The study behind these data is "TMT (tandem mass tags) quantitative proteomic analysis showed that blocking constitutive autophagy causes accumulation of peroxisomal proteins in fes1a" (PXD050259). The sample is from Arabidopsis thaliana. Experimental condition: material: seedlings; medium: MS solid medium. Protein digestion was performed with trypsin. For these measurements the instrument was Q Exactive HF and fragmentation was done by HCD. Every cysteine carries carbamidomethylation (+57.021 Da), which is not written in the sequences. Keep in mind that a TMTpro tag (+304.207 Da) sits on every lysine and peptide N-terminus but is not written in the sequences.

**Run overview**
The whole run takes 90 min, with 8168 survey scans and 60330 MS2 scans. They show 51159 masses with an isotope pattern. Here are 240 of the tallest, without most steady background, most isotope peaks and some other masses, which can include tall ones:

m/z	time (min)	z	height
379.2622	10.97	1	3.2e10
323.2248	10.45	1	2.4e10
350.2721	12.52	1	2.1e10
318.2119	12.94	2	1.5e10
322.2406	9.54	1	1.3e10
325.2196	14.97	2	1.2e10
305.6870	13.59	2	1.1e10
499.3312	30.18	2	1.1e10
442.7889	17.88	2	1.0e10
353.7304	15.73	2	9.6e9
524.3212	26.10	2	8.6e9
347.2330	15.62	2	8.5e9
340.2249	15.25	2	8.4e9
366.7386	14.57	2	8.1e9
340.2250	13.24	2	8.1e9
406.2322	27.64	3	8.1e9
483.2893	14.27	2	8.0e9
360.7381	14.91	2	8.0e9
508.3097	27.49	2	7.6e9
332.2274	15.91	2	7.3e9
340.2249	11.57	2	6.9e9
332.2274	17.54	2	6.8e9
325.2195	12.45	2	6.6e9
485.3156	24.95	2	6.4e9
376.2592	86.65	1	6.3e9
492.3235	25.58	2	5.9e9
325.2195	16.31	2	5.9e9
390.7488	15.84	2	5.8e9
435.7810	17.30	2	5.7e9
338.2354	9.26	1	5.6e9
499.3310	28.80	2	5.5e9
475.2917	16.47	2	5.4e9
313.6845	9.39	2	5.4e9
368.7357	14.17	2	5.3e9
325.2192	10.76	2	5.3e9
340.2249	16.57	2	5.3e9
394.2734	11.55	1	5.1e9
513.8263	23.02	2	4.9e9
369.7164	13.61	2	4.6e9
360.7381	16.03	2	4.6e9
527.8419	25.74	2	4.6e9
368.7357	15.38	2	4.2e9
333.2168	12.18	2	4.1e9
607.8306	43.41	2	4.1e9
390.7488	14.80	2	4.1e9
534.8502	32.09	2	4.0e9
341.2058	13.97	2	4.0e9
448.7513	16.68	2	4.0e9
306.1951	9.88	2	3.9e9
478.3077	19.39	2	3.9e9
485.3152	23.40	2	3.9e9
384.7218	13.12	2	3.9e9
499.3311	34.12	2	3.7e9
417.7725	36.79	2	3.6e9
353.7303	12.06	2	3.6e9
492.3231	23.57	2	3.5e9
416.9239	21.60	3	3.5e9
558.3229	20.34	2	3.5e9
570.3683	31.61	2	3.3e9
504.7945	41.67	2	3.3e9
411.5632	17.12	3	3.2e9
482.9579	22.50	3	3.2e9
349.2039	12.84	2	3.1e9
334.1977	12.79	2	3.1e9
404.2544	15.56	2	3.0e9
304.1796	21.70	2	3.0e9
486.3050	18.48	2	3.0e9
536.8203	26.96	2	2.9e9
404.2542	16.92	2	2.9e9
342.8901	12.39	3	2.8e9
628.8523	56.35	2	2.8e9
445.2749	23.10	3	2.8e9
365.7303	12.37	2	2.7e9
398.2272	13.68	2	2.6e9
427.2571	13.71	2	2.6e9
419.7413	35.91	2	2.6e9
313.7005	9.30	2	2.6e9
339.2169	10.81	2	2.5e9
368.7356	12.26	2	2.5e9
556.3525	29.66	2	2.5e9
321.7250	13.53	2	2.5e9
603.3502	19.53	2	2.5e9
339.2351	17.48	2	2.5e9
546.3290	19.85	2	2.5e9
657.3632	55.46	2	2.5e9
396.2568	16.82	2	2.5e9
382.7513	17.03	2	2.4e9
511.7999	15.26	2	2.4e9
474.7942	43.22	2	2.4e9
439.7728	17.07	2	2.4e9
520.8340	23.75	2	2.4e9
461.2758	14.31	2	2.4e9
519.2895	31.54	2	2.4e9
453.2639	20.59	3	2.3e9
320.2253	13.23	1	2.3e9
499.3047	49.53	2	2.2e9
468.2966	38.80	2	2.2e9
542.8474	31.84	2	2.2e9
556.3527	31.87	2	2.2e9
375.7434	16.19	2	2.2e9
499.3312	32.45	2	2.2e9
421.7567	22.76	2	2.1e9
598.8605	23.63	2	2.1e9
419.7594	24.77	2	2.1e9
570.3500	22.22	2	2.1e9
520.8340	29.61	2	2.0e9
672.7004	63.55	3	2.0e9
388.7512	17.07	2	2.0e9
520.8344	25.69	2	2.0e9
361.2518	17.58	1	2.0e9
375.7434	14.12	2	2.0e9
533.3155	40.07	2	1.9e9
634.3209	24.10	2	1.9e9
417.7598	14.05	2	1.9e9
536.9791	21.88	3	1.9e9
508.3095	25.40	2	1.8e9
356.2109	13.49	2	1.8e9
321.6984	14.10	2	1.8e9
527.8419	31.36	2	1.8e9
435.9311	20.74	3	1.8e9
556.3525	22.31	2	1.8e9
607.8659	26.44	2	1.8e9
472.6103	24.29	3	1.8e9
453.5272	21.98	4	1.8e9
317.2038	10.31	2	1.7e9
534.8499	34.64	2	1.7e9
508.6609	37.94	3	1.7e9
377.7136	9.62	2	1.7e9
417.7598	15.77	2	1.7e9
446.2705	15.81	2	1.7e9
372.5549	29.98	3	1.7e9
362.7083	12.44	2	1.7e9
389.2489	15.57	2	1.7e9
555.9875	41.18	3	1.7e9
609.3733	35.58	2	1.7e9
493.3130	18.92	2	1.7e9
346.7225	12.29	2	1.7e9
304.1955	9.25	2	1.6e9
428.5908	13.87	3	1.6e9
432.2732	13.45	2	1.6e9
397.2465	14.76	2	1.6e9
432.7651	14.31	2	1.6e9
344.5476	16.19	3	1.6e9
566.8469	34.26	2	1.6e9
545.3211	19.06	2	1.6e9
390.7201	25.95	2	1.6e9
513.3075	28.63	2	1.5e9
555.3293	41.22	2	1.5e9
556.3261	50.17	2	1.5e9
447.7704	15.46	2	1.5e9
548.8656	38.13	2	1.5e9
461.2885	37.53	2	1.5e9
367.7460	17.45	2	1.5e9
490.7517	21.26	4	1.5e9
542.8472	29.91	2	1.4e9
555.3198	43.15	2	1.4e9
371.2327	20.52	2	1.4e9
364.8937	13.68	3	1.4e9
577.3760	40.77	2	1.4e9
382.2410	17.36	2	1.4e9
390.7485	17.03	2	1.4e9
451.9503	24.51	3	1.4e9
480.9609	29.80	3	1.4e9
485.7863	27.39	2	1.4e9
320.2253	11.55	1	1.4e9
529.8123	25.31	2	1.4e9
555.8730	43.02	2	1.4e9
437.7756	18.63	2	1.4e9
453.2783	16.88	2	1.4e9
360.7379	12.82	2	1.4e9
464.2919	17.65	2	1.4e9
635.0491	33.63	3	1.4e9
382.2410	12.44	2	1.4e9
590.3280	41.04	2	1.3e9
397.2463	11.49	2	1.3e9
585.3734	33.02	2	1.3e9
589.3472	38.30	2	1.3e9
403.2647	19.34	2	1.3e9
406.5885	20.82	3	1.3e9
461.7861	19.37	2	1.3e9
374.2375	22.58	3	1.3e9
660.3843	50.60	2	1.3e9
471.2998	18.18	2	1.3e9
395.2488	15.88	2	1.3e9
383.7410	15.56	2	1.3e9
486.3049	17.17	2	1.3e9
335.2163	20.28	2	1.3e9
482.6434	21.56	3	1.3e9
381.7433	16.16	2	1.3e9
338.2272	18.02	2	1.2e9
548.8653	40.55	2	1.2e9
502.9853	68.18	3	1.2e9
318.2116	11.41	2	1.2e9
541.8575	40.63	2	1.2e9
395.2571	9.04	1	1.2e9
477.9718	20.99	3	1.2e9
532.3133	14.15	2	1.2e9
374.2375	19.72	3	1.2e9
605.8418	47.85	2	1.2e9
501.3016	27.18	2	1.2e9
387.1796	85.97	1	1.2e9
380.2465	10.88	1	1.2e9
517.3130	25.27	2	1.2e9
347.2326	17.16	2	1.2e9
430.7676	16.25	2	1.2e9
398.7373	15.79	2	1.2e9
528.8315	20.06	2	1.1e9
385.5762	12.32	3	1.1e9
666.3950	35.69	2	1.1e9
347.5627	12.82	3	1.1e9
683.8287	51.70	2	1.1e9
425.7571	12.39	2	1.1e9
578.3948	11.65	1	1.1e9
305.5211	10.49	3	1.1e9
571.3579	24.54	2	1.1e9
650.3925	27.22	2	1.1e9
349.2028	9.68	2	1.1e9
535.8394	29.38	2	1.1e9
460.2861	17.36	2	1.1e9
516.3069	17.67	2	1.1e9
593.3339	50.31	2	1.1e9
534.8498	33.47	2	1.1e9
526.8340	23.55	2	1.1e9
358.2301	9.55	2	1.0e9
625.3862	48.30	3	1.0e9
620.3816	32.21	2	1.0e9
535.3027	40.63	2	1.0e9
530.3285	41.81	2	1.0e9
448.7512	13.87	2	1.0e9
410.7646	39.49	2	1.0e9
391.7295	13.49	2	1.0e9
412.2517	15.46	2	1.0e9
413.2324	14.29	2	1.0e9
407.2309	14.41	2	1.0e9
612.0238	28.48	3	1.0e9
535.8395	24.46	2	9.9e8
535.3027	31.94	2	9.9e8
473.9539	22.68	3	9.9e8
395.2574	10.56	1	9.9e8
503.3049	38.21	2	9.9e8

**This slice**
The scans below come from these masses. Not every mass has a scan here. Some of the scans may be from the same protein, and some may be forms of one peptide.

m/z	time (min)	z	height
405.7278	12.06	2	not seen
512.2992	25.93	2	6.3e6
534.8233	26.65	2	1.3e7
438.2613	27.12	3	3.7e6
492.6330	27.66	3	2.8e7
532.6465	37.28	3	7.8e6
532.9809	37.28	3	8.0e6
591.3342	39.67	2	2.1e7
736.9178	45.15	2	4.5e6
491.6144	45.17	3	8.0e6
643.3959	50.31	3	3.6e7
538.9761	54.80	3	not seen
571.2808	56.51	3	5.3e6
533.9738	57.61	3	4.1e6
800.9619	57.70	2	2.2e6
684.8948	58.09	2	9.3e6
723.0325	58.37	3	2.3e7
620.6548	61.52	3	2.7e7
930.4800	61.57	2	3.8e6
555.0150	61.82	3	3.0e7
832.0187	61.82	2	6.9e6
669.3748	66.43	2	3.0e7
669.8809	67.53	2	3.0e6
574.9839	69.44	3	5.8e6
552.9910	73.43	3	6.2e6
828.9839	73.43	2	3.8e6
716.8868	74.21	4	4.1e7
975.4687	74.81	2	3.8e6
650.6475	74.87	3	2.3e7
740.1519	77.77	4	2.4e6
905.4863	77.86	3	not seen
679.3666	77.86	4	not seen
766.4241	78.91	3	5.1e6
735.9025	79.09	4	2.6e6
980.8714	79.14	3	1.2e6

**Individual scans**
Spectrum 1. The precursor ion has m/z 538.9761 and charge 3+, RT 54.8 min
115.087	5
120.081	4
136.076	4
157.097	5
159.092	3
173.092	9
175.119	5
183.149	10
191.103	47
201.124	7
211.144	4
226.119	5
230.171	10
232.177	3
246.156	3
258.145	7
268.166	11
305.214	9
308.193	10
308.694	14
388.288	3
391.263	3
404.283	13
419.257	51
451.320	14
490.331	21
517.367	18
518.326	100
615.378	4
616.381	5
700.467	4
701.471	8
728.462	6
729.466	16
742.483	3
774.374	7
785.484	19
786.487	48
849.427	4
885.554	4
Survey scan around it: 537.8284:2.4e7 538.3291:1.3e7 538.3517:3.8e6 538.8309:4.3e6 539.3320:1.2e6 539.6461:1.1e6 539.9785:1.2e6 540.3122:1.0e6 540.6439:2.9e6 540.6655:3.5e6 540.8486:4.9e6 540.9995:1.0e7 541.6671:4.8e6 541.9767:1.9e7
Top hit: VIPQVGNVEEAR - 0.90
Ion assignments:
517.37,b2
404.28,b1
305.21,whole tag
774.37,y7
175.12,y1
742.48,b4
246.16,y2

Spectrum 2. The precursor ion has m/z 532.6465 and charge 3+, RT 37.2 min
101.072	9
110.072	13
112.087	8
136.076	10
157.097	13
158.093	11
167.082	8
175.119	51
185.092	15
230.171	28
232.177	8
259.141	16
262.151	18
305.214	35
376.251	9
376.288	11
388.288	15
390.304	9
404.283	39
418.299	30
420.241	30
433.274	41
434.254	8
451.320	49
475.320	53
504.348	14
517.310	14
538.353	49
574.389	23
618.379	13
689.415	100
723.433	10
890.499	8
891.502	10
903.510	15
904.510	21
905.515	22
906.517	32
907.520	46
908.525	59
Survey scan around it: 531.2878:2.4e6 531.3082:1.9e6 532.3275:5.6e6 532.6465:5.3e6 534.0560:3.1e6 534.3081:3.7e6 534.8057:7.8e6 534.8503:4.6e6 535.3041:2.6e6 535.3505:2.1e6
Top hit: VAVDPSGQSK - 0.99
Ion assignments:
689.42,b4
475.32,b2
451.32,y1
538.35,y2
907.52,y6
404.28,b1
305.21,whole tag
574.39,b3
376.29,a1
723.43,y4
101.07,immonium Q
890.50,y6-NH3

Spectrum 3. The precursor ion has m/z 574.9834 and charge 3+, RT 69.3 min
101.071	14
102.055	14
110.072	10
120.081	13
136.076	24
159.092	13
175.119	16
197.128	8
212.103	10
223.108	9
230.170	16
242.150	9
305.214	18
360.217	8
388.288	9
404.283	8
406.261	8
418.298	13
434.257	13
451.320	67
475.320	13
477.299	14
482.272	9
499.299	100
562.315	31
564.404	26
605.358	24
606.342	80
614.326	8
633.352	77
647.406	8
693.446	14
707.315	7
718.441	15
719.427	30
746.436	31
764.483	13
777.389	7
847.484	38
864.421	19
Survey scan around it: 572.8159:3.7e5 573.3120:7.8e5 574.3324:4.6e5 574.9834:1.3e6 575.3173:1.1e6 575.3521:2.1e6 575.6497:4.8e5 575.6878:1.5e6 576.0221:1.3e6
Top hit: EAGALLSYDPNLR - 0.99
Ion assignments:
499.30,y4
633.35,b4
562.32,b3
746.44,b5
136.08,immonium Y
605.36,a4
864.42,y7
305.21,whole tag
175.12,y1
718.44,a5
477.30,a2
102.06,immonium E
434.26,b1
212.10,int. PN
482.27,y4-NH3
242.15,int. GAL
406.26,a1
614.33,y5
777.39,y6

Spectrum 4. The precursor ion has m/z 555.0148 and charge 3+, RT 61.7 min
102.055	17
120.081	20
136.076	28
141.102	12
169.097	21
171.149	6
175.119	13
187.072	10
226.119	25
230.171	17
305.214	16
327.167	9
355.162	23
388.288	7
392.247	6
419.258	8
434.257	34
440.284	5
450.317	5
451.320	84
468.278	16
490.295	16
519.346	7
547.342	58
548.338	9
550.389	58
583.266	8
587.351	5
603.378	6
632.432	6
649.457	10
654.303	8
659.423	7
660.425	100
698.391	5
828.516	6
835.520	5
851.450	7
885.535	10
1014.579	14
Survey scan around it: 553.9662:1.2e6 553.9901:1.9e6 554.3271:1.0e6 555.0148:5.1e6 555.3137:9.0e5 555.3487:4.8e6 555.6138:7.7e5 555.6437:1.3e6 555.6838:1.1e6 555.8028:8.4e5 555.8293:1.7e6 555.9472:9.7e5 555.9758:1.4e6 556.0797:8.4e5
Top hit: EILPAGEVVK - 0.99
Ion assignments:
660.43,b3
451.32,y1
547.34,b2
550.39,y2
434.26,b1
226.12,int. PAG
355.16,int. PAGE
169.10,int. PA
102.06,immonium E
305.21,whole tag
1014.58,b7
141.10,int. PA-CO
187.07,int. GE
885.54,b6
649.46,y3
519.35,a2
632.43,a3
828.52,b5
835.52,y5

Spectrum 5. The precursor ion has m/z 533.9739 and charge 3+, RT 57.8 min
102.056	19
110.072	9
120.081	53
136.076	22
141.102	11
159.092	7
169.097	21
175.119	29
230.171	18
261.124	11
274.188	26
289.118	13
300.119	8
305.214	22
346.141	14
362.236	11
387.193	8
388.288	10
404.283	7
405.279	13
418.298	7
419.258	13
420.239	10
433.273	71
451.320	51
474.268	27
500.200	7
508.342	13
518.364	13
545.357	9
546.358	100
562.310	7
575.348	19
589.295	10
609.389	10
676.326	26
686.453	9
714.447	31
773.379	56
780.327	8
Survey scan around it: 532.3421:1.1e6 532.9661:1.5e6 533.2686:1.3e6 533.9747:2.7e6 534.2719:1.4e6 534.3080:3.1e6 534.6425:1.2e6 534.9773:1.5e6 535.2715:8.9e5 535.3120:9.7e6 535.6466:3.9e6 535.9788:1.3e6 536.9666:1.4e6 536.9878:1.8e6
Top hit: GAIPALPSDAEVR - 0.99
Ion assignments:
546.36,b3
433.27,b2
773.38,y7
714.45,b5
175.12,y1
474.27,y4
274.19,y2
676.33,y6
305.21,whole tag
169.10,int. PA
102.06,immonium E
405.28,a2
518.36,a3
362.24,b1
141.10,int. PA-CO
589.30,y5
686.45,a5
387.19,y7++
300.12,int. PSD
500.20,int. PSDAE

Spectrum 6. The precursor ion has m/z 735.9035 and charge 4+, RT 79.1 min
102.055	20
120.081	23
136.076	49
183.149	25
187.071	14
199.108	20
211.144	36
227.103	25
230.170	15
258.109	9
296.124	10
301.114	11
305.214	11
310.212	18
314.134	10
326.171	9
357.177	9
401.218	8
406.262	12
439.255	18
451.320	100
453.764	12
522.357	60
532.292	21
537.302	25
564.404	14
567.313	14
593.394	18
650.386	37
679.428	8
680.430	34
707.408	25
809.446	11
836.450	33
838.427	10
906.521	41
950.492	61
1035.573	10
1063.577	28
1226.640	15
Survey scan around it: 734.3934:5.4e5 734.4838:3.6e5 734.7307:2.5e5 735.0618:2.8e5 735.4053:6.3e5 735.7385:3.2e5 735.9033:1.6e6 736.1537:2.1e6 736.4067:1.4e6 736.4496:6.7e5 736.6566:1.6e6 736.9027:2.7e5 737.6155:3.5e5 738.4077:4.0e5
Top hit: TMLGENLYPLVEQLEPESAAK - 0.99
Ion assignments:
451.32,y1
950.49,b6
522.36,y2
136.08,immonium Y
906.52,y6
650.39,b3
211.14,int. PL
680.43,y4
836.45,b5
1063.58,b7
707.41,b4
183.15,int. PL-CO
537.30,b2
227.10,int. EP
102.06,immonium E
199.11,int. EP-CO
310.21,int. PLV
593.39,y3
439.26,int. PLVE
1226.64,b8
567.31,int. PLVEQ
187.07,int. GE
453.76,y6++
406.26,b1
305.21,whole tag
301.11,int. GEN
314.13,int. PES
1035.57,y7
296.12,int. PES-H2O
357.18,int. ENL
258.11,int. EQ

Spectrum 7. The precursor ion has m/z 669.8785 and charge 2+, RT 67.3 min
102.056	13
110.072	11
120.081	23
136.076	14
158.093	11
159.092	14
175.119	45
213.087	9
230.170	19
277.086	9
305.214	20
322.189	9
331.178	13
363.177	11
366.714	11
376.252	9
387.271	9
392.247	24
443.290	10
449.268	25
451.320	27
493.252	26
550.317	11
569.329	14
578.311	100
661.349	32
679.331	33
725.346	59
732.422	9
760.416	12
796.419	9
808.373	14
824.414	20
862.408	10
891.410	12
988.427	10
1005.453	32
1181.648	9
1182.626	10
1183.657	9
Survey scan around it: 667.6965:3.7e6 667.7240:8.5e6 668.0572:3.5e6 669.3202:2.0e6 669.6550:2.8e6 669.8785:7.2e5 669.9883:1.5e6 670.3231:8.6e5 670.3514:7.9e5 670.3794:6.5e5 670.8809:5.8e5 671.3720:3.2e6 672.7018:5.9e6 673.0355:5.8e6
Top hit: VTEAMDVLR picked at isotope +1 - 0.45; alternatively SRSPERFR - 0.15
More than one peptide fits the precursor and some of the fragments.
Ion assignments (top candidate):
175.12,y1
305.21,whole tag
102.06,immonium E
158.09,y1-NH3
387.27,y3

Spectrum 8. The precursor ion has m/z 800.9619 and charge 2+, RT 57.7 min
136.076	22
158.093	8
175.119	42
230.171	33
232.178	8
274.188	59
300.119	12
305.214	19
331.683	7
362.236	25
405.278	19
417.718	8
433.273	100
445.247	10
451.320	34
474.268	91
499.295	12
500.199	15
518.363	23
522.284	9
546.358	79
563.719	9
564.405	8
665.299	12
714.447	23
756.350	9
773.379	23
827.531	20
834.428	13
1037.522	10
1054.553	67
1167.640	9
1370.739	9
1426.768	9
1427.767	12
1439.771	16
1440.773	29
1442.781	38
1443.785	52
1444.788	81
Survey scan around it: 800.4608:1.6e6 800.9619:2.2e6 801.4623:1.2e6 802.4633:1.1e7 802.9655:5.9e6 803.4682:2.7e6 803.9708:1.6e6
Top hit: GAIPALPSDAEVR picked at isotope +1 - 0.99
Ion assignments:
433.27,b2
474.27,y4
546.36,b3
1054.55,y10
274.19,y2
175.12,y1
362.24,b1
773.38,y7
518.36,a3
714.45,b5
827.53,b6
305.21,whole tag
405.28,a2
500.20,int. PSDAE
300.12,int. PSD
1037.52,y10-NH3
756.35,y7-NH3
1167.64,y11
158.09,y1-NH3

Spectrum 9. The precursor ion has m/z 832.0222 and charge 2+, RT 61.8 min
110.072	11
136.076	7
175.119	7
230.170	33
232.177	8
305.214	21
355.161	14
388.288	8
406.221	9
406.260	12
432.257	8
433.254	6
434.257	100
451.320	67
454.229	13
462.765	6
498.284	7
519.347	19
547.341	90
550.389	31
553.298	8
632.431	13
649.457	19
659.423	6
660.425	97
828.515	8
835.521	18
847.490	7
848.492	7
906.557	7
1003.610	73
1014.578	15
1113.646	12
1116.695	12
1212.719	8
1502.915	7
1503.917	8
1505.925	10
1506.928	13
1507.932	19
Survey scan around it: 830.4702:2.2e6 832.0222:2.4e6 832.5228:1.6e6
Same neutral mass as scan 4, at another charge and at about the same time. Shared peaks include scan 4's b2, b3, b5, b7, y1, y2, y3 and y5.
Top hit: EILPAGEVVK - 0.99
Ion assignments:
434.26,b1
660.43,b3
547.34,b2
1003.61,y7
451.32,y1
550.39,y2
305.21,whole tag
649.46,y3
519.35,a2
835.52,y5
1014.58,b7
355.16,int. PAGE
632.43,a3
454.23,int. PAGEV
1113.65,b8
406.26,a1
1116.70,y8
828.52,b5
553.30,int. PAGEVV
1212.72,b9
906.56,y6

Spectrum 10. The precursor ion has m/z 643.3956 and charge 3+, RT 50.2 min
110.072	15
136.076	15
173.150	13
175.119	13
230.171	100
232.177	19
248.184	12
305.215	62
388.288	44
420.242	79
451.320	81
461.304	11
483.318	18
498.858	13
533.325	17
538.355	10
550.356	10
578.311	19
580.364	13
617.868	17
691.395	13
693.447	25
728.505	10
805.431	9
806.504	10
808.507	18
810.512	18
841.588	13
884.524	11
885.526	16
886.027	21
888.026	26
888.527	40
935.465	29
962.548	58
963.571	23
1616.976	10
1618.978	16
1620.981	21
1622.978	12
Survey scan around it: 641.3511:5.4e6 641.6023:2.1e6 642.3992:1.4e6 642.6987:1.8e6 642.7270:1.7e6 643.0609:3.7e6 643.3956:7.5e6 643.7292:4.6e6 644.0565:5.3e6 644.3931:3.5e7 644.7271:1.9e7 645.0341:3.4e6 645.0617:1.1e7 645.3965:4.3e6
Top hit: DLKPGDLEK picked at isotope +1 - 0.90
Ion assignments:
451.32,y1
420.24,b1
305.22,whole tag
962.55,y6
693.45,y3
483.32,b3++
533.33,b2
617.87,b6++
580.36,y2

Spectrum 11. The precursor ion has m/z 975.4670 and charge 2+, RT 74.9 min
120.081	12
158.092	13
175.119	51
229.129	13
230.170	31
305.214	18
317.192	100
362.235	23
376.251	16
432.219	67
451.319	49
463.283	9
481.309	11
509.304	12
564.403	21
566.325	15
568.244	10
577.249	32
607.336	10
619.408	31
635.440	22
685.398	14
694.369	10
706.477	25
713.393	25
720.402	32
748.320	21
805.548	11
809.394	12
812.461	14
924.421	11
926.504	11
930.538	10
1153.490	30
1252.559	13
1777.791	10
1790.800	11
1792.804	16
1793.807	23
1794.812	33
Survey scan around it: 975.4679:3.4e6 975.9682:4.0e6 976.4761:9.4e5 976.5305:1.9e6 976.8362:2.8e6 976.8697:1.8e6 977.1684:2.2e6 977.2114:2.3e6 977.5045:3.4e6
Top hit: GFGFVNFENSDDAAR - 0.99
Ion assignments:
317.19,y3
432.22,y4
175.12,y1
713.39,b4
362.24,b1
748.32,y7
305.21,whole tag
566.33,b3
685.40,a4
812.46,b5
229.13,y2-NH3
158.09,y1-NH3
120.08,immonium F
509.30,b2
481.31,a2
926.50,b6

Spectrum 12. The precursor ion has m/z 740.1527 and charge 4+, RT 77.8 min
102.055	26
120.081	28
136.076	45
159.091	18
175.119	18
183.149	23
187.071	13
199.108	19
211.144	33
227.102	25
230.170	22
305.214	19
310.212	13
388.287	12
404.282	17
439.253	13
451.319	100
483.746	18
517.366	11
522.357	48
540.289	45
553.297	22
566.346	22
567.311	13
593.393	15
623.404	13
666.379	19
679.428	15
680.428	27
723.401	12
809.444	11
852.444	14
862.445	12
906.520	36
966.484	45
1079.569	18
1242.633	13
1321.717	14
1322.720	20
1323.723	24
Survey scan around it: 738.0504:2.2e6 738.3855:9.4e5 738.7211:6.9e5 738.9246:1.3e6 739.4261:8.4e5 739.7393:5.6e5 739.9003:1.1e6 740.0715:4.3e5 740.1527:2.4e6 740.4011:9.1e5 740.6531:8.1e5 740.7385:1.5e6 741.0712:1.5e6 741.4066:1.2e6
Top hit: TM[Oxidation]LGENLYPLVEQLEPESAAK picked at isotope +1 - 0.98
Ion assignments:
451.32,y1
522.36,y2
136.08,immonium Y
966.48,b6
906.52,y6
211.14,int. PL
680.43,y4
102.06,immonium E
227.10,int. EP
183.15,int. PL-CO
553.30,b2
666.38,b3
305.21,whole tag
199.11,int. EP-CO
1079.57,b7
593.39,y3
852.44,b5
567.31,int. PLVEQ
310.21,int. PLV
1242.63,b8
439.25,int. PLVE
187.07,int. GE
723.40,b4

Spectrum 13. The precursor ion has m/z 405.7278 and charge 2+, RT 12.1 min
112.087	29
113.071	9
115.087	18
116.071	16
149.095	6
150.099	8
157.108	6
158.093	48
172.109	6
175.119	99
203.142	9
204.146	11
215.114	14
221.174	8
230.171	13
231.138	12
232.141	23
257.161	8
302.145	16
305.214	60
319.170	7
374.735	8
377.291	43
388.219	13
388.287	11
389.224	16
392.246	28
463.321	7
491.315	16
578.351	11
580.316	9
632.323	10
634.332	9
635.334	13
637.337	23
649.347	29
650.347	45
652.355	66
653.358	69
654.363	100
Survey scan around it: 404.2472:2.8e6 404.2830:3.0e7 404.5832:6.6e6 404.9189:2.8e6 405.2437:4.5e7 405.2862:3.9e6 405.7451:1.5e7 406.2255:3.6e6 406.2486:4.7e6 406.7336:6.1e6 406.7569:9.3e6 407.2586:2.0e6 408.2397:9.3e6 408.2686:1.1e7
Top hit: not identified

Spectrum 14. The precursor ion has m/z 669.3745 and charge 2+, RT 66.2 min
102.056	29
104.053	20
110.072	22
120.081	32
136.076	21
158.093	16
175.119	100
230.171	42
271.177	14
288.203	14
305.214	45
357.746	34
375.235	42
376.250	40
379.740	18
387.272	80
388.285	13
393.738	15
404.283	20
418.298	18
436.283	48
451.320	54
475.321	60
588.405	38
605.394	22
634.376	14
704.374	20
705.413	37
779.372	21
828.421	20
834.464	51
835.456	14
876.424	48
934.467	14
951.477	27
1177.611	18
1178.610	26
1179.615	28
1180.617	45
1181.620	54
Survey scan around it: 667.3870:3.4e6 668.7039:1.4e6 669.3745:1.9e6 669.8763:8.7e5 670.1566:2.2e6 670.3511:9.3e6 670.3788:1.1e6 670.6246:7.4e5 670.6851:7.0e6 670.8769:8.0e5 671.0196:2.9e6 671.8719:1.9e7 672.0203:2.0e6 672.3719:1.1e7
Top hit: VTEAMDVLR - 0.99
Ion assignments:
175.12,y1
387.27,y3
305.21,whole tag
705.41,b4
102.06,immonium E
951.48,b6
704.37,y6
104.05,immonium M
404.28,b1
158.09,y1-NH3
271.18,y2-NH3
288.20,y2
634.38,b3
934.47,y8

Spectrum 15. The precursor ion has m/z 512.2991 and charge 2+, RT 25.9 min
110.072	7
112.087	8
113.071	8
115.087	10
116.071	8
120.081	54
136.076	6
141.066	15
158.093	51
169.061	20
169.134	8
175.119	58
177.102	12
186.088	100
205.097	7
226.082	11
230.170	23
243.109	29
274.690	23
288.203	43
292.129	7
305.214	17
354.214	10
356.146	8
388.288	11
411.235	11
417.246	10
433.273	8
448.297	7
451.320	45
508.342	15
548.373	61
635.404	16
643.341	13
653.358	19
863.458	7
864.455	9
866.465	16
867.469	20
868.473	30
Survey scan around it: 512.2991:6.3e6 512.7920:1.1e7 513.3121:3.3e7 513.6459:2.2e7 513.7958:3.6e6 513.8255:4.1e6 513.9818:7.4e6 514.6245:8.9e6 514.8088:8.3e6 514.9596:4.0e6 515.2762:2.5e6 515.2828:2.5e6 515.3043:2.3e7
Top hit: AGYGPVR - 0.95
Ion assignments:
175.12,y1
158.09,y1-NH3
653.36,b4
305.21,whole tag
411.24,y4-NH3
354.21,y3-NH3
433.27,b2
112.09,immonium R-NH3
136.08,immonium Y

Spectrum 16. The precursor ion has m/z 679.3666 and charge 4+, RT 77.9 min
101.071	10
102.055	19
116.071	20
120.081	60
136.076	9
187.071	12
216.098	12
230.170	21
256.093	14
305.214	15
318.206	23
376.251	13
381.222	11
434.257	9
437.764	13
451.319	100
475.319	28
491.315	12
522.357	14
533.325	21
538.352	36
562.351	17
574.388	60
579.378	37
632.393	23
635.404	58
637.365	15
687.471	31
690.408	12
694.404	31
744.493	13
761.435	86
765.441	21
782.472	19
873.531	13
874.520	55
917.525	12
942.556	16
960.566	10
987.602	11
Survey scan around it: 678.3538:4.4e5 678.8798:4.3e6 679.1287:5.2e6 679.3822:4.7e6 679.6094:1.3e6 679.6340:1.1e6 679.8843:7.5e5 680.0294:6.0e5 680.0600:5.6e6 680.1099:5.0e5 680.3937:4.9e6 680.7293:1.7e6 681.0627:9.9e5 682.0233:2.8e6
Top hit: SVAQQQAGGAADQLASLSLGDNIVP - 0.60
Ion assignments:
116.07,y1
562.35,b3
305.21,whole tag
491.32,b2
690.41,b4
101.07,immonium Q
Apparently also in the isolation window: EVVELLTNAADGAK [z=3] - y1 451.32, y2 522.36, b2 533.33, y3 579.38, b3 632.39, y4 694.40, b4 761.44, y5 765.44, b5 874.52, b6 987.60

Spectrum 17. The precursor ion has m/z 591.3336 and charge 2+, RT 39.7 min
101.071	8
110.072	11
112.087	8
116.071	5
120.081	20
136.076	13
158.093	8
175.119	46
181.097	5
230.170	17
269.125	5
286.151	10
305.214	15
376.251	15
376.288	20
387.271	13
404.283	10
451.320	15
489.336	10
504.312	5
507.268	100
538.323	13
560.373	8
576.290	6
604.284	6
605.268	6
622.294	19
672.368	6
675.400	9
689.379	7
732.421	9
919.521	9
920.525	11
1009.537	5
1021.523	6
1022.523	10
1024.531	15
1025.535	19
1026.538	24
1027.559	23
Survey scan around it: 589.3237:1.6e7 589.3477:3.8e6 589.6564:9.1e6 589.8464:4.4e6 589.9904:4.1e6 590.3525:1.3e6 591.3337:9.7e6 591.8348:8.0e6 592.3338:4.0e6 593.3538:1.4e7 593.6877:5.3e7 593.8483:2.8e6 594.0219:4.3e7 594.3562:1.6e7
Top hit: ALAN[Deamidated]GFQR - 0.99
Ion assignments:
507.27,y4
175.12,y1
120.08,immonium F
622.29,y5
305.21,whole tag
376.25,b1
489.34,b2
286.15,y2-NH3
732.42,b5
675.40,b4
560.37,b3
101.07,immonium Q
158.09,y1-NH3
112.09,immonium R-NH3
605.27,y5-NH3

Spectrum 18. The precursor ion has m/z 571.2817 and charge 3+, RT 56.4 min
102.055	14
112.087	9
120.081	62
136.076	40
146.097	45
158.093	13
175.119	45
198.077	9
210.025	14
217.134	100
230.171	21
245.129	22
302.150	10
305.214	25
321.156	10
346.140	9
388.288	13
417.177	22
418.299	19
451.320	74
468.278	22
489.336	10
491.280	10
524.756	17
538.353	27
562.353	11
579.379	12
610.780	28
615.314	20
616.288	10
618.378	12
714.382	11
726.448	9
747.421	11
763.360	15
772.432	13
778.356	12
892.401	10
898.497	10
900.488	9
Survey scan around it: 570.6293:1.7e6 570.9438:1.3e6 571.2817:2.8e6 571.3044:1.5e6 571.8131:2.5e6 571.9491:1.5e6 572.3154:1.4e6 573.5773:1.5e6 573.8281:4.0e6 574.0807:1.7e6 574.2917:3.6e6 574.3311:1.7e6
Top hit: ADGDREFMFYR picked at isotope +1 - 0.99
Ion assignments:
120.08,immonium F
175.12,y1
136.08,immonium Y
610.78,y9++
305.21,whole tag
524.76,y7++
763.36,y5
102.06,immonium E
158.09,y1-NH3
892.40,y6
491.28,b2
321.16,y2-NH3
616.29,y4
112.09,immonium R-NH3

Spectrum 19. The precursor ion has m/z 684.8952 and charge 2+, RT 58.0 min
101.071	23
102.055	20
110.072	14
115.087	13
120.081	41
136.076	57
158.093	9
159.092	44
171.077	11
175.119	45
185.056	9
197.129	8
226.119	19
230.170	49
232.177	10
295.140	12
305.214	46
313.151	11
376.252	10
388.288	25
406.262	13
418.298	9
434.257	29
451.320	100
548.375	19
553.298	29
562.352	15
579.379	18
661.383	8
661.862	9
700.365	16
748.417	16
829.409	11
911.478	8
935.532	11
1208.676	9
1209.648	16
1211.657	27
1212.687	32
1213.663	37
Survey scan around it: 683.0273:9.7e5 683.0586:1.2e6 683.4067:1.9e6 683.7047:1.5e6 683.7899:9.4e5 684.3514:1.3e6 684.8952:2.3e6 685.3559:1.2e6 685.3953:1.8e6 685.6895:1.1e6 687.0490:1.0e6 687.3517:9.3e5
Top hit: ELNSYVALR - 0.99
Ion assignments:
136.08,immonium Y
305.21,whole tag
175.12,y1
434.26,b1
102.06,immonium E
748.42,b4
406.26,a1
935.53,y8
158.09,y1-NH3
911.48,b5
661.38,b3

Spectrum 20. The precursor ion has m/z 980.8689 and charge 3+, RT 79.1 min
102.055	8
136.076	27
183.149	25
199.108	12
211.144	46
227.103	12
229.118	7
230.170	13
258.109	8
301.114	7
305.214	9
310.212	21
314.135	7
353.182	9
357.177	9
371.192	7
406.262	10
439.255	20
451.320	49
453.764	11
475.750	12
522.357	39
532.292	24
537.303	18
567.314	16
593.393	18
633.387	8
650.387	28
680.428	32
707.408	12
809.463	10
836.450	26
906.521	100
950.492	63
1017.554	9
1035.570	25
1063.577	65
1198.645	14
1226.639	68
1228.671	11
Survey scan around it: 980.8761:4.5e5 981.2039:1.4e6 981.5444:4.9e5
The same neutral mass as scan 6, at another charge and at about the same time. Recurring here: that scan's b8, y1, y2, y3, y4, y6, y6++ and y7.
Top hit: TMLGENLYPLVEQLEPESAAK - 0.99
Ion assignments:
906.52,y6
1226.64,b8
1063.58,b7
950.49,b6
451.32,y1
211.14,int. PL
522.36,y2
680.43,y4
650.39,b3
136.08,immonium Y
836.45,b5
183.15,int. PL-CO
1035.57,y7
310.21,int. PLV
439.26,int. PLVE
537.30,b2
593.39,y3
567.31,int. PLVEQ
1198.65,a8
227.10,int. EP
707.41,b4
199.11,int. EP-CO
453.76,y6++
406.26,b1
809.46,y5
1017.55,y7-H2O
353.18,int. EQL-H2O
357.18,int. ENL
305.21,whole tag
102.06,immonium E
258.11,int. EQ
314.14,int. PES
371.19,int. EQL
229.12,int. VE
301.11,int. GEN

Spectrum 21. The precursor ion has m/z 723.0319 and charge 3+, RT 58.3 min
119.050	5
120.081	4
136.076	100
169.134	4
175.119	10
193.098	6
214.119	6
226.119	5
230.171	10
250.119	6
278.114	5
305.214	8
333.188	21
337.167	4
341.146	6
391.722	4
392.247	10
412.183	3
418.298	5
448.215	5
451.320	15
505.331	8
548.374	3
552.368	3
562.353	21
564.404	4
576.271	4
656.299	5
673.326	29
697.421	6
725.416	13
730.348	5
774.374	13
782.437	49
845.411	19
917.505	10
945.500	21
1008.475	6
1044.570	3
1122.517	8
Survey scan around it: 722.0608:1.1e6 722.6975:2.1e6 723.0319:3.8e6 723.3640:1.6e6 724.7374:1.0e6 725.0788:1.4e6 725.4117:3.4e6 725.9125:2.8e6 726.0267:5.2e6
Top hit: SLGYGYVNYATPQDASR picked at isotope +1 - 0.99
Ion assignments:
136.08,immonium Y
782.44,b5
673.33,y6
562.35,b3
945.50,b6
333.19,y3
845.41,y8
725.42,b4
774.37,y7
917.51,a6
392.25,b1
175.12,y1
1122.52,y10
305.21,whole tag
505.33,b2
250.12,int. NY-CO
214.12,int. VN
1008.48,y9
341.15,int. PQD
697.42,a4
278.11,int. NY
448.22,y4
656.30,y6-NH3
226.12,int. PQ
337.17,y6++
576.27,y5
1044.57,b7
412.18,int. PQDA

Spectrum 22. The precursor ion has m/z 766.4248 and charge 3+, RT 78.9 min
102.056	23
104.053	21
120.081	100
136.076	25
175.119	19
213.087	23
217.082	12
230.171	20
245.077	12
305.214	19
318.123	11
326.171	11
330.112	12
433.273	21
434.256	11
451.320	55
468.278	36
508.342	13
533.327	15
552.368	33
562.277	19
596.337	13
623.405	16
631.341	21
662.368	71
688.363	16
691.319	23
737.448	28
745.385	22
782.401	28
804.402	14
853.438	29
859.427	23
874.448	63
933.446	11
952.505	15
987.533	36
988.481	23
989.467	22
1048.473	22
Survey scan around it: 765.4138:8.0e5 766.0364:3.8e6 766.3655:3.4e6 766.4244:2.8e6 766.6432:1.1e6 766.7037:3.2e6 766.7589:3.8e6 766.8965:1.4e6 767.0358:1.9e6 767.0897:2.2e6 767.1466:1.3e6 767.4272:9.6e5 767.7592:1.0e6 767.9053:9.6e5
Top hit: EVEPDLMDTLINATK - 0.99
Ion assignments:
662.37,b3
874.45,b5
451.32,y1
987.53,b6
552.37,y2
737.45,y4
102.06,immonium E
104.05,immonium M
305.21,whole tag
623.41,y3
533.33,b2
434.26,b1
326.17,int. VEP
Apparently also in the isolation window: YYGGNEFIDEIENLCR [z=3] - y1 175.12, y4 562.28, b2 631.34, b3 688.36, y5 691.32, b4 745.39, y6 804.40, b5 859.43, y7 933.45, y8 1048.47

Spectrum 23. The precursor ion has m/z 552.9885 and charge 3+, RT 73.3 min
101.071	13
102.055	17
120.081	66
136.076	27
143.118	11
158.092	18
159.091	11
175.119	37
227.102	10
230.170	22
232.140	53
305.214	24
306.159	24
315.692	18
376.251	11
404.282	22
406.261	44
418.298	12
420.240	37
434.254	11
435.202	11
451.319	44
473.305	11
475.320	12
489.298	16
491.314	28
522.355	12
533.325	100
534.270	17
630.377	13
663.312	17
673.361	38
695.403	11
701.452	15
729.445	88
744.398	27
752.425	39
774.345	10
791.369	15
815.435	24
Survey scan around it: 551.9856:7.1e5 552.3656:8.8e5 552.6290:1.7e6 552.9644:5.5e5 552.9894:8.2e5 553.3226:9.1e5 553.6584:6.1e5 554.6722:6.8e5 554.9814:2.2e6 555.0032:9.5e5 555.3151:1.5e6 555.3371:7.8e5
Top hit: DIPVIAAGGIVDGR - 0.90
Ion assignments:
533.33,b2
729.45,b4
232.14,y2
673.36,y7
420.24,b1
175.12,y1
744.40,y8
305.21,whole tag
815.44,y9
158.09,y1-NH3
701.45,a4
630.38,b3

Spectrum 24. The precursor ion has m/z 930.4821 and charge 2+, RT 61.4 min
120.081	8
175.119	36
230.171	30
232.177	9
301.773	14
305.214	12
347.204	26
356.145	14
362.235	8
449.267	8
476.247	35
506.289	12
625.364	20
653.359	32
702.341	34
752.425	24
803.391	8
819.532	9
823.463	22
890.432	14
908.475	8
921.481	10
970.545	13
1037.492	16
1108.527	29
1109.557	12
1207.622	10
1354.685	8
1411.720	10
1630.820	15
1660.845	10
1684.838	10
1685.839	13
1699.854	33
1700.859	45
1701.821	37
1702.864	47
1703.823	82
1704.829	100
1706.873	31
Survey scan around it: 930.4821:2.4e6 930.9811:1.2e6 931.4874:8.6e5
Top hit: GSGFVAFSTPEEATR - 0.99
Ion assignments:
175.12,y1
476.25,y4
702.34,y6
653.36,b4
1108.53,y10
347.20,y3
752.43,b5
823.46,b6
625.36,a4
1037.49,y9
890.43,y8
356.15,int. PEE
970.55,b7
1685.84,b14
506.29,b3
305.21,whole tag
921.48,precursor-H2O++
362.24,b1
120.08,immonium F
449.27,b2
803.39,y7

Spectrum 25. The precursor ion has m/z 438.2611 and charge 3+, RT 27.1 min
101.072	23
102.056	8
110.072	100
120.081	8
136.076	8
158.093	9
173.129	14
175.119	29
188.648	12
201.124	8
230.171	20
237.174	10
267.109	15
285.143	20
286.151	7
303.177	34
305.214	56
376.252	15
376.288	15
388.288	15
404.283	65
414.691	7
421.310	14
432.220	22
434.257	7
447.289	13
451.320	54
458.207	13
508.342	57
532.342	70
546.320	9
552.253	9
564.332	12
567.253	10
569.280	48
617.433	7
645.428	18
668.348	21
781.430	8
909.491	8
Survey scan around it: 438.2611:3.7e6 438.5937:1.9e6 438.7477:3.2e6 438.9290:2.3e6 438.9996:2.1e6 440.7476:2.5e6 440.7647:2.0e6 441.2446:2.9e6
Top hit: VQLVHEQR - 0.99
Ion assignments:
110.07,immonium H
532.34,b2
404.28,b1
305.21,whole tag
569.28,y4
303.18,y2
175.12,y1
101.07,immonium Q
432.22,y3
668.35,y5
285.14,y4++
645.43,b3
267.11,int. HE
376.29,a1
158.09,y1-NH3
552.25,y4-NH3
781.43,y6
909.49,y7
102.06,immonium E
617.43,a3
286.15,y2-NH3

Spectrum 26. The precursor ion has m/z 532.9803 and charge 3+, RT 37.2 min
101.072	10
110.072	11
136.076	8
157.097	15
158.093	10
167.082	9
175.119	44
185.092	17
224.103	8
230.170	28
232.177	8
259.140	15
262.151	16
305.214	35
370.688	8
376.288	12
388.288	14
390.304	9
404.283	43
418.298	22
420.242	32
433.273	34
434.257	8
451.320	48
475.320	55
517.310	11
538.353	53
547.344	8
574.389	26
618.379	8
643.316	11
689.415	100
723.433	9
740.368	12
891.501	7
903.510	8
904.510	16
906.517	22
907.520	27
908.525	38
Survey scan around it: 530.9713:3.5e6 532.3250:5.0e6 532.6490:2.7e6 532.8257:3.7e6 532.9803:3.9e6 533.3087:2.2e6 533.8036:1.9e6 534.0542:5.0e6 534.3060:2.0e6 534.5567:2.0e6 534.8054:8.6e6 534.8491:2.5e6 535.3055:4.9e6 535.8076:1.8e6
Top hit: VAVDPSGQSK picked at isotope +1 - 0.99
Ion assignments:
689.42,b4
475.32,b2
538.35,y2
451.32,y1
404.28,b1
908.53,y6 isotope
305.21,whole tag
907.52,y6
574.39,b3
185.09,int. PS
157.10,int. PS-CO
376.29,a1
101.07,immonium Q
723.43,y4
167.08,int. PS-H2O

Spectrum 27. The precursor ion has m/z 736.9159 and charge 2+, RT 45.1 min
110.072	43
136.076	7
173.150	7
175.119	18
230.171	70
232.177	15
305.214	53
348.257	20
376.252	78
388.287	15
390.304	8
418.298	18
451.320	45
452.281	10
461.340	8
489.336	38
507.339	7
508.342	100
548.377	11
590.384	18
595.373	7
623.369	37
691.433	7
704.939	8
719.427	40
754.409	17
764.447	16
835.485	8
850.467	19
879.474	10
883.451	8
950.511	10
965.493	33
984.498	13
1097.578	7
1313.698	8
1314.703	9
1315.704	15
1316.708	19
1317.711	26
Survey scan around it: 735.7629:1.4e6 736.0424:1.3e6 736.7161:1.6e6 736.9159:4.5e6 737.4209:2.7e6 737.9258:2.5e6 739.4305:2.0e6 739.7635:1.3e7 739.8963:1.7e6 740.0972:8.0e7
Top hit: AITEMN[Deamidated]GK - 0.99
Ion assignments:
508.34,y2
376.25,b1
305.21,whole tag
451.32,y1
719.43,b4
489.34,b2
623.37,y3
965.49,b6
348.26,a1
850.47,b5
590.38,b3
754.41,y4
984.50,y6
461.34,a2
883.45,y5
691.43,a4
1097.58,y7

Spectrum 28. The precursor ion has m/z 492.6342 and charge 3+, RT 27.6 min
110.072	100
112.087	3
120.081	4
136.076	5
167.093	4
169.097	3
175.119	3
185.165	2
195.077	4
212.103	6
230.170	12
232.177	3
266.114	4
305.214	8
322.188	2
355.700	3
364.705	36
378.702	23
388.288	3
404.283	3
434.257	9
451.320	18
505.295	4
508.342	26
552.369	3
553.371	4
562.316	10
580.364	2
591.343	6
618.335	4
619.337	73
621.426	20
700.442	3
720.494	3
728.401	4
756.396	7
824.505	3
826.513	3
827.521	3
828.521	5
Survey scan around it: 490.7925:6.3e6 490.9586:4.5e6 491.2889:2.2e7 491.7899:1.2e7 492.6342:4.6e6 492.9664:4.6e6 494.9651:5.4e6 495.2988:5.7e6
Top hit: EAGGHVIGK - 0.99
Ion assignments:
110.07,immonium H
619.34,b4
508.34,y2
378.70,b5++
621.43,y3
451.32,y1
562.32,b3
434.26,b1
305.21,whole tag
756.40,b5
591.34,a4
728.40,a5
505.30,b2
720.49,y4

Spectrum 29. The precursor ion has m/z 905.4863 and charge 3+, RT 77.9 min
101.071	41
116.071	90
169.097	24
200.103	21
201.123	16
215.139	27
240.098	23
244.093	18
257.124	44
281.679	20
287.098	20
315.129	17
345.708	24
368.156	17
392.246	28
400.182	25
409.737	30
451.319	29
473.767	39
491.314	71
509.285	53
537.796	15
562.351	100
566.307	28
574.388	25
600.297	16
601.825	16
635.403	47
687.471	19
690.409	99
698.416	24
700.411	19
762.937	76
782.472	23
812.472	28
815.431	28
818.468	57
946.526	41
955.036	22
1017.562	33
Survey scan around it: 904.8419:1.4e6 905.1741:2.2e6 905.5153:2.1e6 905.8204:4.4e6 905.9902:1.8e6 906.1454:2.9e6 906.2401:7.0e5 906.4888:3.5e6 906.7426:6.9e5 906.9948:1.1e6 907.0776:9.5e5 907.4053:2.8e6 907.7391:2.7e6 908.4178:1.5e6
Top hit: SVAQQQAGGAADQLASLSLGDNIVP - 0.90
Ion assignments:
562.35,b3
690.41,b4
116.07,y1
491.31,b2
818.47,b5
257.12,int. QAG
946.53,b6
101.07,immonium Q
1017.56,b7
392.25,b1
215.14,y2
400.18,int. LGDN
200.10,int. GAA
287.10,int. GDN
315.13,int. ADQ

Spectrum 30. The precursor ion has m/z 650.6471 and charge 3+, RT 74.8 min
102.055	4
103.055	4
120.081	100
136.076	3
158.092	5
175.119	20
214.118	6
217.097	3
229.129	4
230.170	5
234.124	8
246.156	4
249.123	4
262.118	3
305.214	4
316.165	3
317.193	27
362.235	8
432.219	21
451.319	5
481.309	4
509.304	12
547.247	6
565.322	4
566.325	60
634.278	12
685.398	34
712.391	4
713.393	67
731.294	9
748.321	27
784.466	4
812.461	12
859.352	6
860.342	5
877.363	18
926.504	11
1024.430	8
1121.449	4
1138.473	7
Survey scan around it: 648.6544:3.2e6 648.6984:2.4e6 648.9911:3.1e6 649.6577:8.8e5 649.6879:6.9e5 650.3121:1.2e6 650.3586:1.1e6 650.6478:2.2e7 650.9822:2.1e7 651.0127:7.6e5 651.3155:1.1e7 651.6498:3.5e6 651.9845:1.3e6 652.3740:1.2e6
The same neutral mass as scan 11, in a different charge state and at about the same time. Shared peaks include scan 11's b3, b4, b5, b6, y1, y3, y4 and y7.
Top hit: GFGFVNFENSDDAAR - 0.99
Ion assignments:
120.08,immonium F
713.39,b4
566.33,b3
685.40,a4
317.19,y3
748.32,y7
432.22,y4
175.12,y1
877.36,y8
812.46,b5
509.30,b2
634.28,y6
926.50,b6
731.29,y7-NH3
362.24,b1
1024.43,y9
234.12,int. NF-CO
1138.47,y10
214.12,int. VN
547.25,y5
859.35,y8-H2O
158.09,y1-NH3
860.34,y8-NH3
784.47,a5
1121.45,y10-NH3
246.16,y2
481.31,a2
305.21,whole tag
229.13,y2-NH3
102.06,immonium E
262.12,int. NF

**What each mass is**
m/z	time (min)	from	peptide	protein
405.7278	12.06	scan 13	unknown	-
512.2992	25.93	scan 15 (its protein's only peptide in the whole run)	AGYGPVR	NAT3 (rests on one peptide)
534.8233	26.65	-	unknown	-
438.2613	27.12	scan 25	VQLVHEQR	Uncharacterized protein (A0A178V1T8)
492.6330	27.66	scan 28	EAGGHVIGK	Uncharacterized protein (A0A654GDX4)
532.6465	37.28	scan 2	VAVDPSGQSK	PAB8
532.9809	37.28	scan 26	VAVDPSGQSK picked at isotope +1	PAB8
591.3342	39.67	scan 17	ALAN[Deamidated]GFQR	NPSN12 (or a close relative)
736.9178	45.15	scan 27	AITEMN[Deamidated]GK	PAB8
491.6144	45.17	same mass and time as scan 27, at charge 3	AITEMN[Deamidated]GK	PAB8
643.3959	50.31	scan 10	DLKPGDLEK picked at isotope +1	-
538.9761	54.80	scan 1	VIPQVGNVEEAR	Uncharacterized protein (A0A654GDX4)
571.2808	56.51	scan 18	ADGDREFMFYR picked at isotope +1	At2g31390
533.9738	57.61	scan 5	GAIPALPSDAEVR	At2g31390
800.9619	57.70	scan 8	GAIPALPSDAEVR picked at isotope +1	At2g31390
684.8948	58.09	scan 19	ELNSYVALR	NPSN12 (or a close relative)
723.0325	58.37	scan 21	SLGYGYVNYATPQDASR picked at isotope +1	PAB8
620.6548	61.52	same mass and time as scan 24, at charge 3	GSGFVAFSTPEEATR	PAB8
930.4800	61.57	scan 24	GSGFVAFSTPEEATR	PAB8
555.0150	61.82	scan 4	EILPAGEVVK	Uncharacterized protein (A0A654GDX4)
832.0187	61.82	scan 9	EILPAGEVVK	Uncharacterized protein (A0A654GDX4)
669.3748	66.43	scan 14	VTEAMDVLR	PAB8
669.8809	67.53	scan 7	VTEAMDVLR picked at isotope +1 (only a guess)	PAB8, if the peptide is right
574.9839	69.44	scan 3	EAGALLSYDPNLR	At2g31390 (or a close relative)
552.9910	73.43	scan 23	DIPVIAAGGIVDGR	Uncharacterized protein (A0A654GDX4)
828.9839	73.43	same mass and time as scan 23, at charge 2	DIPVIAAGGIVDGR	Uncharacterized protein (A0A654GDX4)
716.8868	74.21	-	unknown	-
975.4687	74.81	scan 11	GFGFVNFENSDDAAR	PAB8
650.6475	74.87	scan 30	GFGFVNFENSDDAAR	PAB8
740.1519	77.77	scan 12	TM[Oxidation]LGENLYPLVEQLEPESAAK picked at isotope +1	PAB8
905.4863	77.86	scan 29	SVAQQQAGGAADQLASLSLGDNIVP	PAB8
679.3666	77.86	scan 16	SVAQQQAGGAADQLASLSLGDNIVP (uncertain)	PAB8, if the peptide is right
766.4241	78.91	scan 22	EVEPDLMDTLINATK	Uncharacterized protein (A0A178V1T8)
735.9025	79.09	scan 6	TMLGENLYPLVEQLEPESAAK	PAB8
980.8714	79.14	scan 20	TMLGENLYPLVEQLEPESAAK	PAB8

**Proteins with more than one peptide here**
- Scans 1, 4, 9, 23 and 28: 4 peptides of Uncharacterized protein (At5g64250, A0A654GDX4). These scans cover residues 111-122, 138-146, 164-177 and 304-313 of its 333 residues.
- Scans 2, 6, 11, 12, 14, 20, 21, 24, 26, 27, 29 and 30: 8 peptides of Polyadenylate-binding protein 8 (PAB8, Q9FXA2). These scans cover residues 85-101, 164-173, 265-279, 368-390, 591-611 and 638-671 of its 671 residues. Scans 7 and 16 may belong here too.
- Scans 3, 5, 8 and 18: 3 peptides of Probable fructokinase-1 (At2g31390, Q9SID0). These scans cover residues 103-113, 162-174 and 307-319 of its 325 residues. 1 of the peptides could also come from a close relative.
- Scans 17 and 19: 2 peptides of Novel plant SNARE 12 (NPSN12, Q9LNH6). These scans cover residues 24-31 and 91-99 of its 265 residues. Each could also come from a close relative.
- Scans 22 and 25: 2 peptides of Uncharacterized protein (At4g24175, A0A178V1T8). These scans cover residues 158-172 and 257-264 of its 306 residues.